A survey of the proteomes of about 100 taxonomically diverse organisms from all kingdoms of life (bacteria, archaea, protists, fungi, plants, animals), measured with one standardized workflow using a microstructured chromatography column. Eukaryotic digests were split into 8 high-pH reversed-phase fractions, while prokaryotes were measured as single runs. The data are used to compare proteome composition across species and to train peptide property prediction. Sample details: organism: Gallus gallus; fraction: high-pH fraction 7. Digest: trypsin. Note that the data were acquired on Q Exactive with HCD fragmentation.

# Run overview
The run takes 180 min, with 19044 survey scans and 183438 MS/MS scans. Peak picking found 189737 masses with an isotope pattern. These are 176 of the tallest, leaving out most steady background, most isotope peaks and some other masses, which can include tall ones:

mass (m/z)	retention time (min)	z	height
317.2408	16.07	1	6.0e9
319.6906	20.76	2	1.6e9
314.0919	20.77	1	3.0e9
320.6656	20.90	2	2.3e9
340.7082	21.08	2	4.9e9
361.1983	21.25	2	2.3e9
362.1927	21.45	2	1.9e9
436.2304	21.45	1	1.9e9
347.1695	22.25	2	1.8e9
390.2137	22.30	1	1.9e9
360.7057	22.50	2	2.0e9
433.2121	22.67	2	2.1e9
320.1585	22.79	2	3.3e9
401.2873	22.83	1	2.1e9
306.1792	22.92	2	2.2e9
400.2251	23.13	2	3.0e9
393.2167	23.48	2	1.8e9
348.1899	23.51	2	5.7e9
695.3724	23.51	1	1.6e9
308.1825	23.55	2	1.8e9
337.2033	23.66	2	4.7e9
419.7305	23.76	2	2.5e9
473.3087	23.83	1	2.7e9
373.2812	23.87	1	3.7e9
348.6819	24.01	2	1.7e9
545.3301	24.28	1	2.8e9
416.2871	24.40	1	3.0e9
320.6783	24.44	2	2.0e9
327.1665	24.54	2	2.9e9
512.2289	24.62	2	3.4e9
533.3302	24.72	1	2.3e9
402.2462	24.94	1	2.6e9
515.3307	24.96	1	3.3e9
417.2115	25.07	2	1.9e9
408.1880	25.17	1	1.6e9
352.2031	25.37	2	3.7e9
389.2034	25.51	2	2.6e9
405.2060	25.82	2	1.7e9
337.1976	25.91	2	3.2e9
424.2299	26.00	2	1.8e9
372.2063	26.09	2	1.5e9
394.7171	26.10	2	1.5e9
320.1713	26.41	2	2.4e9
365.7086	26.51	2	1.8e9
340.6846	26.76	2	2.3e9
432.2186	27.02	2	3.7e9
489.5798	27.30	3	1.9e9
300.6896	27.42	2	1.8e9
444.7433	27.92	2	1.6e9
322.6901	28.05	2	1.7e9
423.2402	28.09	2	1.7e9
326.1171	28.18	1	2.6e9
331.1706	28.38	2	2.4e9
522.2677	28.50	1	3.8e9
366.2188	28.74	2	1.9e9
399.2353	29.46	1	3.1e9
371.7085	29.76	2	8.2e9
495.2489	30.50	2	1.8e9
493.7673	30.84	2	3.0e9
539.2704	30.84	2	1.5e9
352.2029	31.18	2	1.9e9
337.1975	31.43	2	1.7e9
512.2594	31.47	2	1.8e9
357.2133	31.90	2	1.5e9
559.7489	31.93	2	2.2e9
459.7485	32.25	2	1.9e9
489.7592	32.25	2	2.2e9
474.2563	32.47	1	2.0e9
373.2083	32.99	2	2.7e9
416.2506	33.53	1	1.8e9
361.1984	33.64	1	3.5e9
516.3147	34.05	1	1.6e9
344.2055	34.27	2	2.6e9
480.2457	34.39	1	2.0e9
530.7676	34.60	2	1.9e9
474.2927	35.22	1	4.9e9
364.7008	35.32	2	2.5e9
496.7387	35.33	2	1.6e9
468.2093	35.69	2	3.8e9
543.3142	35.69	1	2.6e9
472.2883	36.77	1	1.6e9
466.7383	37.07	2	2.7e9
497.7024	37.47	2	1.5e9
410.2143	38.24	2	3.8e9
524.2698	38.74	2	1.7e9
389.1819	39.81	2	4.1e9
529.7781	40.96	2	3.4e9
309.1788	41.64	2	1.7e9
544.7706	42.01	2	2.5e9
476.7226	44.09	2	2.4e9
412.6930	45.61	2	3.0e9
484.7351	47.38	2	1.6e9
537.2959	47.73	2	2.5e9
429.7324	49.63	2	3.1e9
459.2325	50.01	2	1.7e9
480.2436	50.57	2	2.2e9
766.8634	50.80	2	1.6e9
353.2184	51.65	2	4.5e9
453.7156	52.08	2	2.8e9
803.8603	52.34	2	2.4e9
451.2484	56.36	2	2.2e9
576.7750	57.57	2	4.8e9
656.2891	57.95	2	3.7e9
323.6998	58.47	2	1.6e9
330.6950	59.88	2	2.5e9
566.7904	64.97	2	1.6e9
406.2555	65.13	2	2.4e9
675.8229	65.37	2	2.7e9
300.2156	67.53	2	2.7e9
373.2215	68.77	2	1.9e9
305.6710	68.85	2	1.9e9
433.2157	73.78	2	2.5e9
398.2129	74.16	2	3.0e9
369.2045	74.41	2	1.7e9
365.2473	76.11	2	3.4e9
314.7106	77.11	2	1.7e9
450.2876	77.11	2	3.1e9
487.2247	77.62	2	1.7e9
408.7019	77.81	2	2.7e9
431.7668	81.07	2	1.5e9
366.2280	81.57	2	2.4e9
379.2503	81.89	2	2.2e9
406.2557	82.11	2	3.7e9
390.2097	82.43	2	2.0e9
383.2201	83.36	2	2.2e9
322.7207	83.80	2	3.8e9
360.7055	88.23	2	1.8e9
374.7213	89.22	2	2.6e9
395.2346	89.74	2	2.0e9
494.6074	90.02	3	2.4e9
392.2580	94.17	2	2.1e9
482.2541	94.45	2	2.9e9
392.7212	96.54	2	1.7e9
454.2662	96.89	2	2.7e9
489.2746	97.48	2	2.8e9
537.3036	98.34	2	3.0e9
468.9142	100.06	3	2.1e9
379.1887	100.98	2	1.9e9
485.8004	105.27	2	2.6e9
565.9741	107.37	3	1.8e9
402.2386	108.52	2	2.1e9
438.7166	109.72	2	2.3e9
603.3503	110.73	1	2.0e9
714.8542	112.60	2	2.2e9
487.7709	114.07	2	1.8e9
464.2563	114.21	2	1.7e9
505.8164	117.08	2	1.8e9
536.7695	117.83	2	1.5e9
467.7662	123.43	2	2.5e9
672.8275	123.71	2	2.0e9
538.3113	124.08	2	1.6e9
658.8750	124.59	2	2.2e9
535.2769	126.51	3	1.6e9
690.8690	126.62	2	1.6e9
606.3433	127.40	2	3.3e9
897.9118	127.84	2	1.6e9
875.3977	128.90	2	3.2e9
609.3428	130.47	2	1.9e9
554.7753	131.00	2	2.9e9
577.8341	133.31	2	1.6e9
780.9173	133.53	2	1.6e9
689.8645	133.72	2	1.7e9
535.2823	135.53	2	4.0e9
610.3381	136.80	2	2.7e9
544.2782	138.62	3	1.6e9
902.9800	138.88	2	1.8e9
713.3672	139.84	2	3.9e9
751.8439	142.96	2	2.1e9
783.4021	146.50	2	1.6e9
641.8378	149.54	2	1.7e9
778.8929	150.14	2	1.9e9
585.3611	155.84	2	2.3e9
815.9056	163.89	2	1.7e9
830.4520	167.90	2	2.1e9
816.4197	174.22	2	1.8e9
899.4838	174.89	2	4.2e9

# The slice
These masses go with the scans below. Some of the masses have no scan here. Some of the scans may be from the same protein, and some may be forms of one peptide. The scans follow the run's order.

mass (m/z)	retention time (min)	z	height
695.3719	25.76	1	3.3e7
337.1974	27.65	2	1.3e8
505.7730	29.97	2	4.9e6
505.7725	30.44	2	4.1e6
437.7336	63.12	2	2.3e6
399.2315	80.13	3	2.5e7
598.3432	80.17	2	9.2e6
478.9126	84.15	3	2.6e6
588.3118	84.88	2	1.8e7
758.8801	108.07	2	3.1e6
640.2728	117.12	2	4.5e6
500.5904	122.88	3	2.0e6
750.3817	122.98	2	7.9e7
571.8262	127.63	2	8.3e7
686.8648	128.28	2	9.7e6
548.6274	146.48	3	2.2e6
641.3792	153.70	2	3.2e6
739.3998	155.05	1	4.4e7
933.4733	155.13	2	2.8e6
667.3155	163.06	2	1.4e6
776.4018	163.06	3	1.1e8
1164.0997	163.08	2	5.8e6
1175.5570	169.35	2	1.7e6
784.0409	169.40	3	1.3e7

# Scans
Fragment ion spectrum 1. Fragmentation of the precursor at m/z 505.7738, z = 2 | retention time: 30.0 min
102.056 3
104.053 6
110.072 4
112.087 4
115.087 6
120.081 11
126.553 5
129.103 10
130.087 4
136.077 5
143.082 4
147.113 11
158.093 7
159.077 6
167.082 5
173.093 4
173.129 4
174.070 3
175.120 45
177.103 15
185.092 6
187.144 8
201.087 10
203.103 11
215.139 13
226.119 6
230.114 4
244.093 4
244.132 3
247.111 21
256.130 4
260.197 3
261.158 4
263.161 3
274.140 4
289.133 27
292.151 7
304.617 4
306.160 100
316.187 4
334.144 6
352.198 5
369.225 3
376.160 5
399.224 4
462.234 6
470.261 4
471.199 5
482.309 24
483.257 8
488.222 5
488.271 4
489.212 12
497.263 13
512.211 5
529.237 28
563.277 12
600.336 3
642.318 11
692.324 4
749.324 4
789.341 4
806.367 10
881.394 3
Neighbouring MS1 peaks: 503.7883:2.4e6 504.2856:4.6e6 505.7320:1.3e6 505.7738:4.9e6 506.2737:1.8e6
Assignments:
175.120,y1 +R
369.225,y3 +PP
482.309,y4 +L
529.237,b4
642.318,b5 +L
158.093,y1-NH3
352.198,y3-NH3
512.211,b4-NH3
497.263,p-NH3 2+
102.056,imm(E)
112.087,imm(R-NH3)
Assignment: RQEDLPPR
Probability correct: 0.90
Next best: none in contention
Source protein: Acyl-CoA thioesterase 9 (ACOT9, A0A8V0XCS8)

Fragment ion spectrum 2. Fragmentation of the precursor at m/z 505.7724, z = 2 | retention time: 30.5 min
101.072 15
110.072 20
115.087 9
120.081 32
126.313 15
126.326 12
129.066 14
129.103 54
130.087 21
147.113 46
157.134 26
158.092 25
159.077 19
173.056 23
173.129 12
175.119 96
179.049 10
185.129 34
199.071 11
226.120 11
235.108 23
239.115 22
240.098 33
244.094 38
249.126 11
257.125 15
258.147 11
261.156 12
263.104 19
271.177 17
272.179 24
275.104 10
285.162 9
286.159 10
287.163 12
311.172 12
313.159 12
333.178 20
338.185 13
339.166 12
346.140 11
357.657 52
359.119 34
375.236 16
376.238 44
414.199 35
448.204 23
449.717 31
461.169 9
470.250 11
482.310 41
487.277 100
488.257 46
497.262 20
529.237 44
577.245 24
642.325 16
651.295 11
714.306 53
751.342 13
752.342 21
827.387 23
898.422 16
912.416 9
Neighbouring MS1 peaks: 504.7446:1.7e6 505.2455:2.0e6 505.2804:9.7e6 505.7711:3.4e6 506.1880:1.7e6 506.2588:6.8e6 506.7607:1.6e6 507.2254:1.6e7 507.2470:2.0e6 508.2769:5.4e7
Same precursor as scan 1. Recurring here: that scan's b4, b5, y1 and y4.
Assignments:
175.119,y1 +R
482.310,y4 +LPP
529.237,b4
642.325,b5 +L
158.092,y1-NH3
497.262,p-NH3 2+
101.072,imm(Q)
Assignment: RQEDLPPR
Probability correct: 0.90
Next best: none in contention
Source protein: Acyl-CoA thioesterase 9 (ACOT9, A0A8V0XCS8)

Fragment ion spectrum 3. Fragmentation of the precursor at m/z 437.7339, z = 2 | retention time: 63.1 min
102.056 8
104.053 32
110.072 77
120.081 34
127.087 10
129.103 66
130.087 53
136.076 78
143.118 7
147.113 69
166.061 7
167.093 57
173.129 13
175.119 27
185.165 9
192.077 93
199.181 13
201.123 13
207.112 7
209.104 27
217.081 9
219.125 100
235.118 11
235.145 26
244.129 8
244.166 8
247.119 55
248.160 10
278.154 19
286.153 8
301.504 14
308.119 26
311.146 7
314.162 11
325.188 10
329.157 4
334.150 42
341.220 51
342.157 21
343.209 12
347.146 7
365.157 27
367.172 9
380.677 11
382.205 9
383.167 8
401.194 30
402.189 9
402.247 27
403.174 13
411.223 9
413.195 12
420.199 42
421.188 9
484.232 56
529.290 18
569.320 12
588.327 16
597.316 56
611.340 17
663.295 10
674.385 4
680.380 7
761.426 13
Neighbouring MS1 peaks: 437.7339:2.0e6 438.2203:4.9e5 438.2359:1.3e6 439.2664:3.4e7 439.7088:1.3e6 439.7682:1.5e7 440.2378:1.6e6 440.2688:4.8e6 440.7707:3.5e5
Assignments:
147.113,y1 +K
278.154,y2 +M
680.380,y6
342.157,b2 +H[+57.0215]F
413.195,b3 +A
484.232,b4 +A
597.316,b5 +I
129.103,y1-H2O
130.087,y1-NH3
167.093,a1
314.162,a2
569.320,a5
104.053,imm(M)
110.072,imm(H)
120.081,imm(F)
Assignment: H[+57.0215]FAAIMK
Probability correct: 0.80
Next best: [+57.0215]-HFAAIMK [0.10]
Too few site-determining ions to place the modification firmly.
Source protein: Acyl-CoA thioesterase 9 (ACOT9, A0A8V0XCS8)

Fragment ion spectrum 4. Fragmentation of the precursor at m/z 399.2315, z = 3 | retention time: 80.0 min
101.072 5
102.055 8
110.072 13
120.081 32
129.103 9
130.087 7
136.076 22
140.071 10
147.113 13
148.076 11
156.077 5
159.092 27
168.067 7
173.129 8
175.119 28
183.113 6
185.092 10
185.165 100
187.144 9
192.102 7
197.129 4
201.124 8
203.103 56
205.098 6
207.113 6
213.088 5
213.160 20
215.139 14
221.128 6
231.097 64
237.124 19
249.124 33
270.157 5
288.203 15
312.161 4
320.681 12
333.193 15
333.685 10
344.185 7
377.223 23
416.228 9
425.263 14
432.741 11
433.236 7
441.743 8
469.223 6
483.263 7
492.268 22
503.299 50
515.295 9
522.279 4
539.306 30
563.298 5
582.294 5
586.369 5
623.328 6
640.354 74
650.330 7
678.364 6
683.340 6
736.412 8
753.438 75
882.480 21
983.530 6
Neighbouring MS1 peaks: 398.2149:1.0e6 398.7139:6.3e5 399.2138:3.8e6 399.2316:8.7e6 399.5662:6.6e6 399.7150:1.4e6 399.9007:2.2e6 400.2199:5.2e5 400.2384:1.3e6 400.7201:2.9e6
Assignments:
175.119,y1 +R
288.203,y2 +I
425.263,y3 +H
539.306,y4 +N
270.157,y4 2+
640.354,y5 +T
320.681,y5 2+
753.438,y6 +L
377.223,y6 2+
882.480,y7 +E
441.743,y7 2+
983.530,y8 +T
492.268,y8 2+
213.160,b2 +LV
522.279,y4-NH3
623.328,y5-NH3
736.412,y6-NH3
432.741,y7-H2O 2+
483.263,y8-H2O 2+
185.165,a2
173.129,internal VT-CO
183.113,internal VT-H2O
187.144,internal LT-CO
197.129,internal LT-H2O
201.124,internal VT
203.103,internal TE-CO
213.088,internal TE-H2O
215.139,internal LT
231.097,internal TE
344.185,internal TEL
102.055,imm(E)
110.072,imm(H)
Assignment: LVTELTNHIR
Probability correct: 0.99
Next best: none in contention
Source protein: Guanylate binding protein 1 (GBP1, A0A8V0YJ63)

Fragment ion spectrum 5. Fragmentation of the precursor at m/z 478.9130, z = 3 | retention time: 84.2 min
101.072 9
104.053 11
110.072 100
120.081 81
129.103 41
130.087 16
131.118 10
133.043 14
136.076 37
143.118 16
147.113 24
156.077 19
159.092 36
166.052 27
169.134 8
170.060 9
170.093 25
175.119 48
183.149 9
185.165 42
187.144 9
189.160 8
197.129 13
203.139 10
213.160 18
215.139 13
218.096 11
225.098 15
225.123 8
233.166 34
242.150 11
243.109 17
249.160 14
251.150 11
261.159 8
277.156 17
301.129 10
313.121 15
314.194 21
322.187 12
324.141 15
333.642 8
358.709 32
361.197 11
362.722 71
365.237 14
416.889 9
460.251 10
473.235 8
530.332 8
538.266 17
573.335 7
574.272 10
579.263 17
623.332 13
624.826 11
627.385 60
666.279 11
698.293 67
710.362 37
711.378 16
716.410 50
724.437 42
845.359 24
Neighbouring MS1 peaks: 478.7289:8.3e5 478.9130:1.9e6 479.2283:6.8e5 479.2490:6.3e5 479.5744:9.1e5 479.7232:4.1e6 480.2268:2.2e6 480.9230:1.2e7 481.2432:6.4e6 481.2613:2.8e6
Assignments:
175.119,y1 +R
530.332,y4 +LLE
627.385,y5 +P
314.194,y5 2+
724.437,y6 +P
362.722,y6 2+
624.826,y10 2+
416.889,y10 3+
324.141,b2 +WH
473.235,p-NH3 3+
110.072,imm(H)
136.076,imm(Y)
159.092,imm(W)
Assignment: WHYSHPPLLER
Probability correct: 0.99
Next best: none in contention
Source protein: CAAX prenyl protease (ZMPSTE24, A0A1L1RJ89)

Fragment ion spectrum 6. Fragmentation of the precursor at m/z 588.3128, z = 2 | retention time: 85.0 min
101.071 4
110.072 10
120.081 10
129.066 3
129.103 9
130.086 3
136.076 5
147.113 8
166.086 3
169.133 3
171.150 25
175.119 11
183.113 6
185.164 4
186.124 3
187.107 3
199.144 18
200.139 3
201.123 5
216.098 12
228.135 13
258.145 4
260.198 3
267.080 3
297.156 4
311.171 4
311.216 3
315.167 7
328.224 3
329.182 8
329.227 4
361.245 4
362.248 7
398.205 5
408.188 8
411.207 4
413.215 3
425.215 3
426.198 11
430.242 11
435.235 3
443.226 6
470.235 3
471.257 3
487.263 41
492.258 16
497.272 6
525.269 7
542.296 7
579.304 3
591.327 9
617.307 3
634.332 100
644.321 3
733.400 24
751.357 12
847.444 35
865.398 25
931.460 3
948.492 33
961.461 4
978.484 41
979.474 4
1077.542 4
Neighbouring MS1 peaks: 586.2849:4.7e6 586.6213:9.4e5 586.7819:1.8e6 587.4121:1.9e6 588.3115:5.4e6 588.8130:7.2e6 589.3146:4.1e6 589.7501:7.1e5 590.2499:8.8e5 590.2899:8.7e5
Assignments:
175.119,y1 +R
430.242,y4 +PGT
487.263,y5 +G
634.332,y6 +F
733.400,y7 +V
847.444,y8 +N
948.492,y9 +T
129.066,b2 +AG
228.135,b3 +V
329.182,b4 +T
443.226,b5 +N
542.296,b6 +V
413.215,y4-NH3
470.235,y5-NH3
617.307,y6-NH3
931.460,y9-NH3
311.171,b4-H2O
425.215,b5-H2O
426.198,b5-NH3
525.269,b6-NH3
101.071,a2
200.139,a3
579.304,p-H2O 2+
183.113,internal VT-H2O
201.123,internal VT
216.098,internal TN
258.145,internal GVT
297.156,internal VTN-H2O
315.167,internal VTN
120.081,imm(F)
Assignment: AGVTNVFGPGTR
Probability correct: 0.99
Next best: none in contention
Source protein: Methylmalonyl-CoA mutase, mitochondrial (MUT, A0A8V0Y0K4)
Likely interfering peptide: VVLNC[+57.0215]VGPYR [z=2] - b2 199.144, y3 435.235, y4 492.258, y5 591.327, y6 751.357, y7 865.398, y8 978.484

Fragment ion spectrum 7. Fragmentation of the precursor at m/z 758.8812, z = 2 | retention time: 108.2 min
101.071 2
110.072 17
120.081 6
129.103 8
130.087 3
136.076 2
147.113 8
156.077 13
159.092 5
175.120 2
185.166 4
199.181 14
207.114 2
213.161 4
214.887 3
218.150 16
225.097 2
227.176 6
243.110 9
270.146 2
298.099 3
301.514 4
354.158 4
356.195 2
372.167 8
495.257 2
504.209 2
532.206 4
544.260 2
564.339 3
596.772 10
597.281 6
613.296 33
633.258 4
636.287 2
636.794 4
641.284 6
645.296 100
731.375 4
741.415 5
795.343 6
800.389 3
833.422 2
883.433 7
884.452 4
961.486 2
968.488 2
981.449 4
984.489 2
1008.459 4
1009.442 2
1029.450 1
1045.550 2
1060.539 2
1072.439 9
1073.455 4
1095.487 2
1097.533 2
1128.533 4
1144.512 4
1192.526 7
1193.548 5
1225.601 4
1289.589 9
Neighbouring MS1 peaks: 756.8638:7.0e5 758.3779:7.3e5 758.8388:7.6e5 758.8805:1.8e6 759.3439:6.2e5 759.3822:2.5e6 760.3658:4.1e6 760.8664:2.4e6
Assignments:
147.113,y1 +K
218.150,y2 +A
795.343,y6
981.449,y8 +SV
1095.487,y9 +N
1192.526,y10 +P
596.772,y10 2+
1289.589,y11 +P
645.296,y11 2+
227.176,b2 +IL
129.103,y1-H2O
130.087,y1-NH3
1128.533,y10-CH4SO
613.296,y11-CH4SO 2+
636.287,y11-H2O 2+
636.794,y11-NH3 2+
199.181,a2
495.257,internal PPNSV
159.092,imm(W)
Assignment: ILPPNSVWM[+15.9949]EDAK selected as M+1
Probability correct: 0.99
Next best: none in contention
Source protein: Acyl-CoA thioesterase 9 (ACOT9, A0A8V0XCS8)

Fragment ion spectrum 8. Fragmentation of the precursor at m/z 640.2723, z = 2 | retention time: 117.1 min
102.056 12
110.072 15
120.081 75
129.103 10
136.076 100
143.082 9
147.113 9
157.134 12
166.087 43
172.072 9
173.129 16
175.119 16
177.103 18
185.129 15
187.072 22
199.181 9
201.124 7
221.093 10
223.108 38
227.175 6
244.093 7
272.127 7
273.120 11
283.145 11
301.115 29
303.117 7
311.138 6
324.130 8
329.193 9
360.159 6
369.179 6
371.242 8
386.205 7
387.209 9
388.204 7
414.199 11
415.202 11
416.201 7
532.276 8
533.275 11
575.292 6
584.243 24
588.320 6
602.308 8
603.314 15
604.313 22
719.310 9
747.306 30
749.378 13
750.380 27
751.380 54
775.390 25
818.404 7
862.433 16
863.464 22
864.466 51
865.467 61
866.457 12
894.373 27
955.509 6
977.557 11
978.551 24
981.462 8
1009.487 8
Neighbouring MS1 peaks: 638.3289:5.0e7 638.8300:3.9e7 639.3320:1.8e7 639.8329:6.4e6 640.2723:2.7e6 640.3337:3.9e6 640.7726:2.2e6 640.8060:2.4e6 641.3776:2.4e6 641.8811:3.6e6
Assignments:
166.087,y1 +F
223.108,y2 +G
584.243,b6
747.306,b7 +Y
894.373,b8 +F
719.310,a7
273.120,internal SNA
110.072,imm(H)
120.081,imm(F)
136.076,imm(Y)
Assignment: SSHSNAYFYGF
Probability correct: 0.99
Next best: none in contention
Source protein: CAAX prenyl protease (ZMPSTE24, A0A1L1RJ89)

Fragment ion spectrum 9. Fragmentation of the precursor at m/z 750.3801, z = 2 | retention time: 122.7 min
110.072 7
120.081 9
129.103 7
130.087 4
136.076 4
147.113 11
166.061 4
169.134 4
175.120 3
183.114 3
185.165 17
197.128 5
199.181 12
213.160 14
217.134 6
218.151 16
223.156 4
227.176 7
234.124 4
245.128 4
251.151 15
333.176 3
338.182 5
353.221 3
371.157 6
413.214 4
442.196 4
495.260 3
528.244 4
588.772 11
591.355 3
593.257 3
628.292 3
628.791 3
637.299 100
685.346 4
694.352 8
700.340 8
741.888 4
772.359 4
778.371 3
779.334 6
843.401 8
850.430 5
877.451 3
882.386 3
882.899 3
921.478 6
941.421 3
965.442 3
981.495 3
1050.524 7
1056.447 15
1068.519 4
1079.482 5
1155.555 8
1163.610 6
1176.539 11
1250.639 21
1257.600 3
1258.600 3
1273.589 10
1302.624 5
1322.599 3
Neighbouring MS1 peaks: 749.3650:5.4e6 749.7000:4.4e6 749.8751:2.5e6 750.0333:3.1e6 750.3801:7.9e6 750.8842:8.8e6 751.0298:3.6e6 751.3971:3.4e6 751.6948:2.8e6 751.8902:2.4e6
Assignments:
147.113,y1 +K
218.151,y2 +A
333.176,y3 +D
593.257,y5 +ME
779.334,y6 +W
965.442,y8 +SV
1079.482,y9 +N
1176.539,y10 +P
588.772,y10 2+
1273.589,y11 +P
637.299,y11 2+
227.176,b2 +IL
129.103,y1-H2O
130.087,y1-NH3
628.292,y11-H2O 2+
628.791,y11-NH3 2+
199.181,a2
495.260,internal PPNSV
Assignment: ILPPNSVWMEDAK
Probability correct: 0.99
Next best: none in contention
Source protein: Acyl-CoA thioesterase 9 (ACOT9, A0A8V0XCS8)
Likely interfering peptide: LHSLEAAFSELQR [z=2] - y1 175.120, b2 251.151, b3 338.182, y8 921.478, y9 1050.524, y10 1163.610, y11 1250.639

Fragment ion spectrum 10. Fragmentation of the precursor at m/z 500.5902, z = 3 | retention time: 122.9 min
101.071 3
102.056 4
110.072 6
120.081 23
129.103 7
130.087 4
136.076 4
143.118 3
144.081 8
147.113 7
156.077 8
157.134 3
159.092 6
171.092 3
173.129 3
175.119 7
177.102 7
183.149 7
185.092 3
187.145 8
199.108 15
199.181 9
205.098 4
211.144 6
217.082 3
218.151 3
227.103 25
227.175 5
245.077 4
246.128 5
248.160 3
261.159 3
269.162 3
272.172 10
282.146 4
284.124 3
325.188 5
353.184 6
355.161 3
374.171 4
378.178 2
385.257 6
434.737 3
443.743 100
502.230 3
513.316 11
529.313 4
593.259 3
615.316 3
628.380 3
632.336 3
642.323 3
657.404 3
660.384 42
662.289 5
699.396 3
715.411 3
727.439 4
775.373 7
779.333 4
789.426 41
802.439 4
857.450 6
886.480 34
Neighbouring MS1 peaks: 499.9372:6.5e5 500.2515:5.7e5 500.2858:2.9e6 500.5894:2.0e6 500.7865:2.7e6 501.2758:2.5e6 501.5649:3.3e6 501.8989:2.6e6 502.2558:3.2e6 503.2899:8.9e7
The same neutral mass as scan 9, at another charge and at about the same time. Shared peaks include that scan's b2, y1, y2, y5 and y6.
Assignments:
147.113,y1 +K
218.151,y2 +A
593.259,y5 +MED
779.333,y6 +W
227.175,b2 +IL
129.103,y1-H2O
130.087,y1-NH3
199.181,a2
102.056,imm(E)
159.092,imm(W)
Assignment: ILPPNSVWMEDAK
Probability correct: 0.90
Next best: none in contention
Source protein: Acyl-CoA thioesterase 9 (ACOT9, A0A8V0XCS8)

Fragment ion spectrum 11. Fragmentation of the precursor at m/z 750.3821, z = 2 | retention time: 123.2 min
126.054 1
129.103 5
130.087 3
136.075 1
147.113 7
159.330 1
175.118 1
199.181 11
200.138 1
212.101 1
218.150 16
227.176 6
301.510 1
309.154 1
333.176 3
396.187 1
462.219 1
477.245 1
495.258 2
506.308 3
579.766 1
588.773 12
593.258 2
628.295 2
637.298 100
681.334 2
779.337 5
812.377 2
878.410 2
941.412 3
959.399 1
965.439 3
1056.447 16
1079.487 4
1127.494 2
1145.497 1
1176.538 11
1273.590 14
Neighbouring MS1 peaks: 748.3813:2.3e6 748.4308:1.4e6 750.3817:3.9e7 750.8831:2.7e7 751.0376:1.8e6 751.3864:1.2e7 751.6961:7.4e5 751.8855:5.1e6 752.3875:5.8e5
The same neutral mass as scan 10, in a different charge state and at about the same time. Recurring here: that scan's b2, y1, y2, y5 and y6.
Assignments:
147.113,y1 +K
218.150,y2 +A
333.176,y3 +D
462.219,y4 +E
593.258,y5 +M
779.337,y6 +W
878.410,y7 +V
965.439,y8 +S
1079.487,y9 +N
1176.538,y10 +P
588.773,y10 2+
1273.590,y11 +P
637.298,y11 2+
227.176,b2 +IL
129.103,y1-H2O
130.087,y1-NH3
200.138,y2-H2O
579.766,y10-H2O 2+
628.295,y11-H2O 2+
199.181,a2
309.154,internal PPN
396.187,internal PPNS
495.258,internal PPNSV
681.334,internal PPNSVW
Assignment: ILPPNSVWMEDAK
Probability correct: 0.99
Next best: none in contention
Source protein: Acyl-CoA thioesterase 9 (ACOT9, A0A8V0XCS8)

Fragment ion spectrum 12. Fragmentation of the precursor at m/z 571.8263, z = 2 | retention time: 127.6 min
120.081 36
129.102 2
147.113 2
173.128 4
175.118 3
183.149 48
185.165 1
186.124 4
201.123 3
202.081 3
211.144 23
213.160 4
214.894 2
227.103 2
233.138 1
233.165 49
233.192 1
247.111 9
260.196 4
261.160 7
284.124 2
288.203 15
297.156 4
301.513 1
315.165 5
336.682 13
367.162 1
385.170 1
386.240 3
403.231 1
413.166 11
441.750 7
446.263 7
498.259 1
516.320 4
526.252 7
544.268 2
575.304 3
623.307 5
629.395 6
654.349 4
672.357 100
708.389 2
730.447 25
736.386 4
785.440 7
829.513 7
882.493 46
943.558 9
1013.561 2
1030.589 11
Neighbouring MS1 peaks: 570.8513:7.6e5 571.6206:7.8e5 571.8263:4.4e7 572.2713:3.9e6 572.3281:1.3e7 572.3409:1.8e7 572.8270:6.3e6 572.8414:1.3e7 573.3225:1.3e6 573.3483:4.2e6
Assignments:
147.113,y1 +K
260.196,y2 +L
446.263,y4 +GE
575.304,y5 +E
672.357,y6 +P
336.682,y6 2+
785.440,y7 +L
882.493,y8 +P
441.750,y8 2+
261.160,b2 +FI
129.102,y1-H2O
654.349,y6-H2O
233.165,a2
183.149,internal IP-CO
211.144,internal IP
227.103,internal PE
284.124,internal PEG
413.166,internal PEGE
526.252,internal PEGEL
623.307,internal PLPEGE
120.081,imm(F)
Assignment: FIPLPEGELK
Probability correct: 0.95
Next best: none in contention
Source protein: CAAX prenyl protease (ZMPSTE24, A0A1L1RJ89)

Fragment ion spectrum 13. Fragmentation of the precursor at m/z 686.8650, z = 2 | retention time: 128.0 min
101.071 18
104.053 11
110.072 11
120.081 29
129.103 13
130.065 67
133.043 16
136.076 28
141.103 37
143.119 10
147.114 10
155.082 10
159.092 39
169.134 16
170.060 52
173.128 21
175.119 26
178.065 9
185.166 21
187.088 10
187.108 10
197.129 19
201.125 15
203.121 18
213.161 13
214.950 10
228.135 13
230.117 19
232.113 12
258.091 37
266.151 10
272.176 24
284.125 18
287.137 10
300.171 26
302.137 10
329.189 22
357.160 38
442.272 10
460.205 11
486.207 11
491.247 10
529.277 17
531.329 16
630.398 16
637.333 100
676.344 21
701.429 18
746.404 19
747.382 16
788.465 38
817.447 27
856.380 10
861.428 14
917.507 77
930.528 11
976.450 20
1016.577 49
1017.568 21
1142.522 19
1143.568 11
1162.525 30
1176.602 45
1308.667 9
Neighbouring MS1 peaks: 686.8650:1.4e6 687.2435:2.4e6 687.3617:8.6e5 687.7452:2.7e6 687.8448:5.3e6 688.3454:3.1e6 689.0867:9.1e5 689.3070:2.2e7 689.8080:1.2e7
Assignments:
175.119,y1 +R
531.329,y5
630.398,y6 +V
701.429,y7 +A
788.465,y8 +S
917.507,y9 +E
1016.577,y10 +V
1176.602,y11 +C[+57.0215]
637.333,y12 2+ +P
197.129,b2 +VP
357.160,b3 +C[+57.0215]
169.134,a2
133.043,imm(C(cam))
Assignment: VPC[+57.0215]VESAVTALAR
Probability correct: 0.99
Next best: none in contention
Source protein: Guanylate binding protein 1 (GBP1, A0A8V0YJ63)

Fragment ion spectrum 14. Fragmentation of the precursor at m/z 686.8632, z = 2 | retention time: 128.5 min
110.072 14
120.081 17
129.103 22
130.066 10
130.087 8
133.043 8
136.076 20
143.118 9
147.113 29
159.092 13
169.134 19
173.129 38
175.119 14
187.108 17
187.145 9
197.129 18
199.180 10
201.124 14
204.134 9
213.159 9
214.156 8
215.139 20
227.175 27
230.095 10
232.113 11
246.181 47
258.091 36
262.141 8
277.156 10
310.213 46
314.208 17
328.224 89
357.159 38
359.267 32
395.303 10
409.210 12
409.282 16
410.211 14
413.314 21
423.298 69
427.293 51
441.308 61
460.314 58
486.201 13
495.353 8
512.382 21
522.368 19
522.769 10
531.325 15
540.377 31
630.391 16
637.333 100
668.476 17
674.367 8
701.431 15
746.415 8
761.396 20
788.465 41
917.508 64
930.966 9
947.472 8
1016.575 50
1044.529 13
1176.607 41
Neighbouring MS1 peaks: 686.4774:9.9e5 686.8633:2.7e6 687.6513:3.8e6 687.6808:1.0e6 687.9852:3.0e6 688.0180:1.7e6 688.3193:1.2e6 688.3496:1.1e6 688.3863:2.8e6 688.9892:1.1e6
The same precursor as scan 13. Recurring here: scan 13's y5, y6, y7, y8, y9, y10, y11 and y12 2+.
Assignments:
175.119,y1 +R
531.325,y5
630.391,y6 +V
701.431,y7 +A
788.465,y8 +S
917.508,y9 +E
1016.575,y10 +V
1176.607,y11 +C[+57.0215]
637.333,y12 2+ +P
197.129,b2 +VP
357.159,b3 +C[+57.0215]
169.134,a2
486.201,internal PC[+57.0215]VE
133.043,imm(C(cam))
Assignment: VPC[+57.0215]VESAVTALAR
Probability correct: 0.99
Next best: none in contention
Source protein: Guanylate binding protein 1 (GBP1, A0A8V0YJ63)
Likely interfering peptide: SSNQVNNASDPWSGWNIGK [z=3] - y1 147.113, y2 204.134, y6 674.367, y7 761.396, y8 947.472, y9 1044.529

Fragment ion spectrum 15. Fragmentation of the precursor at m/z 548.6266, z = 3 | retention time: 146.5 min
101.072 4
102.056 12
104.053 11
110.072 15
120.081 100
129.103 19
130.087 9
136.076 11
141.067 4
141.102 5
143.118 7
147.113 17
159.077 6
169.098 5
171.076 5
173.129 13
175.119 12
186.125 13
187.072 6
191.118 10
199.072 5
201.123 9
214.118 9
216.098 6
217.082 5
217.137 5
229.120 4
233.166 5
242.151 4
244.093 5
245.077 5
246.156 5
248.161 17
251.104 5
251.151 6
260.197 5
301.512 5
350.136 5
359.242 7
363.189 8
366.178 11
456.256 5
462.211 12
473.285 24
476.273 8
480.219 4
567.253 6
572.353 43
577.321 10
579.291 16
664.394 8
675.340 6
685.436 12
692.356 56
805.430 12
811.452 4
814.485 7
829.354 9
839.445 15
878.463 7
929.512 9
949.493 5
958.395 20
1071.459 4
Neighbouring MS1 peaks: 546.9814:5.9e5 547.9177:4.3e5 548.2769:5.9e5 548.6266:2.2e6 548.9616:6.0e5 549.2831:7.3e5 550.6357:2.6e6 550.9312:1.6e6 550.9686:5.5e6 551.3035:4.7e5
Assignments:
147.113,y1 +K
248.161,y2 +T
363.189,y3 +D
476.273,y4 +L
577.321,y5 +T
805.430,y7 +LN[+0.9840]
214.118,b2 +NV
579.291,b5 +IHD
839.445,b7 +IF
129.103,y1-H2O
130.087,y1-NH3
186.125,a2
811.452,a7
199.072,internal N[+0.9840]T-H2O
201.123,internal DI-CO
217.082,internal N[+0.9840]T
229.120,internal DI
251.151,internal IH
366.178,internal IHD
110.072,imm(H)
120.081,imm(F)
Assignment: NVIHDIFLN[+0.9840]TLDTK
Probability correct: 0.99
Next best: none in contention
Source protein: Acyl-CoA thioesterase 9 (ACOT9, A0A8V0XCS8)

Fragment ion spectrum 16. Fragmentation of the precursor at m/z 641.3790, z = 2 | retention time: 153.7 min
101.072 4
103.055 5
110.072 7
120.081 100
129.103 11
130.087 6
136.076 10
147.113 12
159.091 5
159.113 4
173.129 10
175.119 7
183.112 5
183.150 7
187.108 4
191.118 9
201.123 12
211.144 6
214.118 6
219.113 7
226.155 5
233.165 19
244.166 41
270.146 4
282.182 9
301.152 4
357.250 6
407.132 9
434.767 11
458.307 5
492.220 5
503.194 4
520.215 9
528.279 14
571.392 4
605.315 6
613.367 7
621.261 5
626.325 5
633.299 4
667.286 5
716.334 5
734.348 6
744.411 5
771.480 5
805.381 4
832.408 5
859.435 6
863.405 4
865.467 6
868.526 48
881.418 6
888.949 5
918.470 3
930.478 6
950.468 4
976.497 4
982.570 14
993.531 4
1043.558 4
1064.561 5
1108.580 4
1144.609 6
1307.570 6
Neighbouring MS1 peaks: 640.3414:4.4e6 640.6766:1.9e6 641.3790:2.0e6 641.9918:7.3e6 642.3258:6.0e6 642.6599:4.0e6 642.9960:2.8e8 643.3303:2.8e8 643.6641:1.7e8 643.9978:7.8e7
Assignments:
175.119,y1 +R
458.307,y4 +AVL
571.392,y5 +L
771.480,y7 +EA
868.526,y8 +P
434.767,y8 2+
982.570,y9 +N
201.123,b2 +LS
183.112,b2-H2O
282.182,b3-H2O
173.129,a2
301.152,internal SVN
Assignment: LSVNPEALAVLR
Probability correct: 0.99
Next best: none in contention
Source protein: Guanylate binding protein 1 (GBP1, A0A8V0YJ63)

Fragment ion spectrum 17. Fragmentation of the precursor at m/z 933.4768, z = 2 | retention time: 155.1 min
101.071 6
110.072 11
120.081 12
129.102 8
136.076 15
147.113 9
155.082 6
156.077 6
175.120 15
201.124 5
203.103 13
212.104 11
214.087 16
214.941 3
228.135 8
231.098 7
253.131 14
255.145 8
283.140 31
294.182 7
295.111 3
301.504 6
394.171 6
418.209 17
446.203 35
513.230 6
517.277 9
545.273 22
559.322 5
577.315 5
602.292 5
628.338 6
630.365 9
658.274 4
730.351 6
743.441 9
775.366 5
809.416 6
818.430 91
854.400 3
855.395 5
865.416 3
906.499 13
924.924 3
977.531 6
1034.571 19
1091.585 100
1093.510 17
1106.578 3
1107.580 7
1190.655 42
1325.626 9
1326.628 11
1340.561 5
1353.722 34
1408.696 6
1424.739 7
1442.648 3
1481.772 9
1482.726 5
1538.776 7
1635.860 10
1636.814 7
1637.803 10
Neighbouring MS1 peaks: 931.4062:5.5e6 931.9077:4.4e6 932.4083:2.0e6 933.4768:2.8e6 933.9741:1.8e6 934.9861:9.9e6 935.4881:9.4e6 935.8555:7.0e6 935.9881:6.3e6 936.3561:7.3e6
Assignments:
175.120,y1 +R
559.322,y5
630.365,y6 +A
743.441,y7 +L
906.499,y8 +Y
977.531,y9 +A
1034.571,y10 +G
1091.585,y11 +G
1190.655,y12 +V
1353.722,y13 +Y
1424.739,y14 +A
1481.772,y15 +G
1538.776,y16 +G
1635.860,y17 +P
818.430,y17 2+
231.098,b2 +TE
513.230,b6
775.366,b8 +YV
809.416,y17-H2O 2+
658.274,b7-H2O
203.103,a2
155.082,internal PG
212.104,internal PGG
283.140,internal PGGA
446.203,internal PGGAY
545.273,internal PGGAYV
136.076,imm(Y)
Assignment: TEPGGAYVGGAYLAALAER
Probability correct: 0.99
Next best: none in contention
Source protein: Guanylate binding protein 1 (GBP1, A0A8V0YJ63)

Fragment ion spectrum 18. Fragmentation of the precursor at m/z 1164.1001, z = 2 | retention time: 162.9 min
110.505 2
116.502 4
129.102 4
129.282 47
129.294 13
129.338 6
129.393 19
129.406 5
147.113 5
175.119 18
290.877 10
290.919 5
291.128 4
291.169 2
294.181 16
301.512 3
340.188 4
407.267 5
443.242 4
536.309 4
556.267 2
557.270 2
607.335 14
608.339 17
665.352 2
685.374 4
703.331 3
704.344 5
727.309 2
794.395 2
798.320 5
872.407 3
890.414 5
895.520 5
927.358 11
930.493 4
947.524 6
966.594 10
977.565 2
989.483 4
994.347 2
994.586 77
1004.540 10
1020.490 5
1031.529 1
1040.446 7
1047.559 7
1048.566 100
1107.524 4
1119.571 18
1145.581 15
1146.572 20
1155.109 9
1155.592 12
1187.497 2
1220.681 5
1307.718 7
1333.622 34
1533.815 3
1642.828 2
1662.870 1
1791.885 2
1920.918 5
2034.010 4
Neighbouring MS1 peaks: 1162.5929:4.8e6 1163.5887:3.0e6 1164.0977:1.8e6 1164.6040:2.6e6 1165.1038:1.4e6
Assignments:
147.113,y1 +K
294.181,y2 +F
407.267,y3 +I
536.309,y4 +E
665.352,y5 +E
794.395,y6 +E
1020.490,y8 +PE
1107.524,y9 +S
1333.622,y11 +PE
1642.828,y14 +PLV
685.374,b6
895.520,b8 +PL
994.586,b9 +V
1220.681,b11 +PE
1307.718,b12 +S
1533.815,b14 +PE
1662.870,b15 +E
1791.885,b16 +E
1920.918,b17 +E
2034.010,b18 +I
129.102,y1-H2O
977.565,b9-NH3
966.594,a9
1155.109,p-H2O 2+
1155.592,p-NH3 2+
Assignment: RPAFVNPLVPESPEEEEIFK
Probability correct: 0.99
Next best: none in contention
Source protein: Acyl-CoA thioesterase 9 (ACOT9, A0A8V0XCS8)

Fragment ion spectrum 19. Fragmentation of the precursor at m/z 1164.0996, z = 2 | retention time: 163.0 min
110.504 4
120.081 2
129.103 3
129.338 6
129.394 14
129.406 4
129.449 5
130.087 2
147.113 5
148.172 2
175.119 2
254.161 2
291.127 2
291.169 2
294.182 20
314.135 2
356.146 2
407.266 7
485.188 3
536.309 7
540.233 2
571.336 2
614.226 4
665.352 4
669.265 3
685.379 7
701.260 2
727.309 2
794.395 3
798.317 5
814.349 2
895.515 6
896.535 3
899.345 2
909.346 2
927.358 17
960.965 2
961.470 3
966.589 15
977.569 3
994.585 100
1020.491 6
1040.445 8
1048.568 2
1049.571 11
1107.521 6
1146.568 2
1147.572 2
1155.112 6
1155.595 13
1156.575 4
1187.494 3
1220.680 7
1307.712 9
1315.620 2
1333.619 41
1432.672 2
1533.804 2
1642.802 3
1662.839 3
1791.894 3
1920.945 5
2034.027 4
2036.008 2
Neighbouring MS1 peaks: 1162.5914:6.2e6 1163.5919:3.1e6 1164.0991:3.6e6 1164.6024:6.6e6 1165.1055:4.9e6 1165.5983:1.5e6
The same precursor as scan 18 and at about the same time. Shared peaks include that scan's y2, y3, y4, y5, y6, y8, y9 and y11.
Assignments:
147.113,y1 +K
294.182,y2 +F
407.266,y3 +I
536.309,y4 +E
665.352,y5 +E
794.395,y6 +E
1020.491,y8 +PE
1107.521,y9 +S
1333.619,y11 +PE
254.161,b2 +RP
571.336,b5 +AFV
685.379,b6 +N
895.515,b8 +PL
994.585,b9 +V
1220.680,b11 +PE
1307.712,b12 +S
1533.804,b14 +PE
1662.839,b15 +E
1791.894,b16 +E
1920.945,b17 +E
960.965,b17 2+
2034.027,b18 +I
129.103,y1-H2O
130.087,y1-NH3
966.589,a9
1155.595,p-NH3 2+
314.135,internal PES
356.146,internal PEE
485.188,internal PEEE
540.233,internal PESPE
120.081,imm(F)
961.470,b17 2+ M+1
Assignment: RPAFVNPLVPESPEEEEIFK
Probability correct: 0.99
Next best: none in contention
Source protein: Acyl-CoA thioesterase 9 (ACOT9, A0A8V0XCS8)

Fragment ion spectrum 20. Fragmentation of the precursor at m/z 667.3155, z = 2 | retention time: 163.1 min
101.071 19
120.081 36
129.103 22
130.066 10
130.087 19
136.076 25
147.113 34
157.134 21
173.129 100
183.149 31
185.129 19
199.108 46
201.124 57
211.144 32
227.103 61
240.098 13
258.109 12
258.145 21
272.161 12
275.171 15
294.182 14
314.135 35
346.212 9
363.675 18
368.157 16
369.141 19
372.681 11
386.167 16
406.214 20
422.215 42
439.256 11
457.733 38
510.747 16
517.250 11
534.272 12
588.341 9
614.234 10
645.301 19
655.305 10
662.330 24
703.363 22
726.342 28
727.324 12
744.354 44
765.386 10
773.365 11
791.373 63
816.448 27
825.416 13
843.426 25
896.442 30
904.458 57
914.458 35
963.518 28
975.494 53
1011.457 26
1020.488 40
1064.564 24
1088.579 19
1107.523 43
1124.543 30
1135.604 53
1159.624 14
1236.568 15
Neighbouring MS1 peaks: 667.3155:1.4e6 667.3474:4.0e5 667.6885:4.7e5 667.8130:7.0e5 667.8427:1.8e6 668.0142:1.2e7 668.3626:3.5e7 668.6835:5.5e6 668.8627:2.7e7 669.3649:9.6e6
Relative to scan 19, the neutral mass is about 993.57 Da lighter. Shared peaks include scan 19's y1, y2, y8 and y9. Shifted by that mass: scan 19's b12 to 314.135 (b3 here).
Assignments:
147.113,y1 +K
294.182,y2 +F
1020.488,y8
510.747,y8 2+
1107.523,y9 +S
1236.568,y10 +E
227.103,b2 +PE
314.135,b3 +S
129.103,y1-H2O
130.087,y1-NH3
199.108,a2
614.234,internal PEEEE
120.081,imm(F)
Assignment: PESPEEEEIFK
Probability correct: 0.90
Next best: none in contention
Source protein: Acyl-CoA thioesterase 9 (ACOT9, A0A8V0XCS8)

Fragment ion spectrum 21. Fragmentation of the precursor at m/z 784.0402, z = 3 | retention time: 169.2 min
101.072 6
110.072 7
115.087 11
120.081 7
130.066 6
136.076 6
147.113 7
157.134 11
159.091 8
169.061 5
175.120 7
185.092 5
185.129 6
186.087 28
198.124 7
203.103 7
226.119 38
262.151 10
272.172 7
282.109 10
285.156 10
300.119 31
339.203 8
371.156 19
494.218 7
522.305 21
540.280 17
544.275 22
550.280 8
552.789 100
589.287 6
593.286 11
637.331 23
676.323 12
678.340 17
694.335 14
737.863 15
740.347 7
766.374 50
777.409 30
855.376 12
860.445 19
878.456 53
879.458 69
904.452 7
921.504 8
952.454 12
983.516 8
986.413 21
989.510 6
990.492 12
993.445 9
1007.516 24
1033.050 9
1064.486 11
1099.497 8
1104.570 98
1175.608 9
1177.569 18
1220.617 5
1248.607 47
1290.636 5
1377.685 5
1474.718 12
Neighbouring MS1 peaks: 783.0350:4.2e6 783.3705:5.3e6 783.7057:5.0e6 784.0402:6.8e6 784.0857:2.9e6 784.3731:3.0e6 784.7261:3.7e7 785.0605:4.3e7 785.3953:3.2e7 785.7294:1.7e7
Assignments:
147.113,y1 +K
740.347,y6
855.376,y7 +D
986.413,y8 +M
1099.497,y9 +I
203.103,b2 +TT
540.280,b5 +THV
637.331,b6 +P
952.454,b8 +WE
185.092,b2-H2O
101.072,imm(Q)
110.072,imm(H)
120.081,imm(F)
159.091,imm(W)
Assignment: TTTHVPWELGQIMDSETFEK selected as M+1
Probability correct: 0.90
Next best: none in contention
Source protein: CAAX prenyl protease (ZMPSTE24, A0A1L1RJ89)

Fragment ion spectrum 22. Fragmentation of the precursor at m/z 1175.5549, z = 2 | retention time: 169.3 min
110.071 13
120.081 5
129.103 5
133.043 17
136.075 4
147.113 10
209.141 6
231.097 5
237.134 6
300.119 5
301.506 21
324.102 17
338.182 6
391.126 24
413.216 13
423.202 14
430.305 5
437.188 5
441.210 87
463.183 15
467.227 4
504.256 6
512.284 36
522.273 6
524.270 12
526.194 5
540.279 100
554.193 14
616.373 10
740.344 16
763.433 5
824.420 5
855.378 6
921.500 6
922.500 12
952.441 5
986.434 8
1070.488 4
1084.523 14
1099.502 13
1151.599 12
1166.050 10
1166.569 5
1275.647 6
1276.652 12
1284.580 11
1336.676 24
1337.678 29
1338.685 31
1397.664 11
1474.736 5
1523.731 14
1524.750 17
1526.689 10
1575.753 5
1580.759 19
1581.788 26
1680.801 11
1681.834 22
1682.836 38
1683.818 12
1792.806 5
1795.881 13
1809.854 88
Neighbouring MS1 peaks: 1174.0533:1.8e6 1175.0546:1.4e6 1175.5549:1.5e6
Assignments:
147.113,y1 +K
524.270,y4 +TFE
740.344,y6 +SE
855.378,y7 +D
1099.502,y9 +IM
1284.580,y11 +GQ
1397.664,y12 +L
1526.689,y13 +E
1809.854,y15 +PW
441.210,b4
540.279,b5 +V
952.441,b8 +PWE
129.103,y1-H2O
1792.806,y15-NH3
423.202,b4-H2O
522.273,b5-H2O
413.216,a4
512.284,a5
1166.050,p-H2O 2+
209.141,internal HV-CO
231.097,internal ET
237.134,internal HV
338.182,internal THV
110.071,imm(H)
120.081,imm(F)
Assignment: TTTHVPWELGQIMDSETFEK selected as M+1
Probability correct: 0.99
Next best: none in contention
Source protein: CAAX prenyl protease (ZMPSTE24, A0A1L1RJ89)

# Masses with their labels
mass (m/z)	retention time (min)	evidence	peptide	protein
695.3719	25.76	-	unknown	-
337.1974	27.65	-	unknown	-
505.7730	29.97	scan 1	RQEDLPPR	ACOT9
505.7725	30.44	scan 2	RQEDLPPR	ACOT9
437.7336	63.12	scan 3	H[+57.0215]FAAIMK (site uncertain)	ACOT9
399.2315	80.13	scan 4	LVTELTNHIR	GBP1
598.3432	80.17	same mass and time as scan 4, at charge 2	LVTELTNHIR	GBP1
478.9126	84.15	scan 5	WHYSHPPLLER	ZMPSTE24
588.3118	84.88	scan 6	AGVTNVFGPGTR	MUT
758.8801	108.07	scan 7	ILPPNSVWM[+15.9949]EDAK selected as M+1	ACOT9
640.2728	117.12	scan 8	SSHSNAYFYGF	ZMPSTE24
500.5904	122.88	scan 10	ILPPNSVWMEDAK	ACOT9
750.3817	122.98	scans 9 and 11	ILPPNSVWMEDAK	ACOT9
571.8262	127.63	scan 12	FIPLPEGELK	ZMPSTE24
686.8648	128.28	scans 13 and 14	VPC[+57.0215]VESAVTALAR	GBP1
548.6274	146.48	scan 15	NVIHDIFLN[+0.9840]TLDTK	ACOT9
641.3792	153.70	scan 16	LSVNPEALAVLR	GBP1
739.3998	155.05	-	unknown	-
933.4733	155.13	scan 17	TEPGGAYVGGAYLAALAER	GBP1
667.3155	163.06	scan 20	PESPEEEEIFK	ACOT9
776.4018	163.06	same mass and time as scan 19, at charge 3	RPAFVNPLVPESPEEEEIFK	ACOT9
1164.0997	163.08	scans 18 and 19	RPAFVNPLVPESPEEEEIFK	ACOT9
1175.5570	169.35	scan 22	TTTHVPWELGQIMDSETFEK selected as M+1	ZMPSTE24
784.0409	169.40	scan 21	TTTHVPWELGQIMDSETFEK selected as M+1	ZMPSTE24

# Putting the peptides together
- Scans 1, 2, 3, 7, 9, 10, 11, 15, 18, 19 and 20: 6 peptides of Acyl-CoA thioesterase 9 (ACOT9, A0A8V0XCS8). These scans cover residues 73-80, 211-230, 258-271, 279-291 and 420-426 of its 428 residues.
- Scans 4, 13, 14, 16 and 17: 4 peptides of Guanylate binding protein 1 (GBP1, A0A8V0YJ63). These scans cover residues 301-319, 431-442, 554-563 and 713-725 of its 1020 residues.
- Scans 5, 8, 12, 21 and 22: 4 peptides of CAAX prenyl protease (ZMPSTE24, A0A1L1RJ89). These scans cover residues 45-64, 224-233, 259-269 and 445-455 of its 465 residues.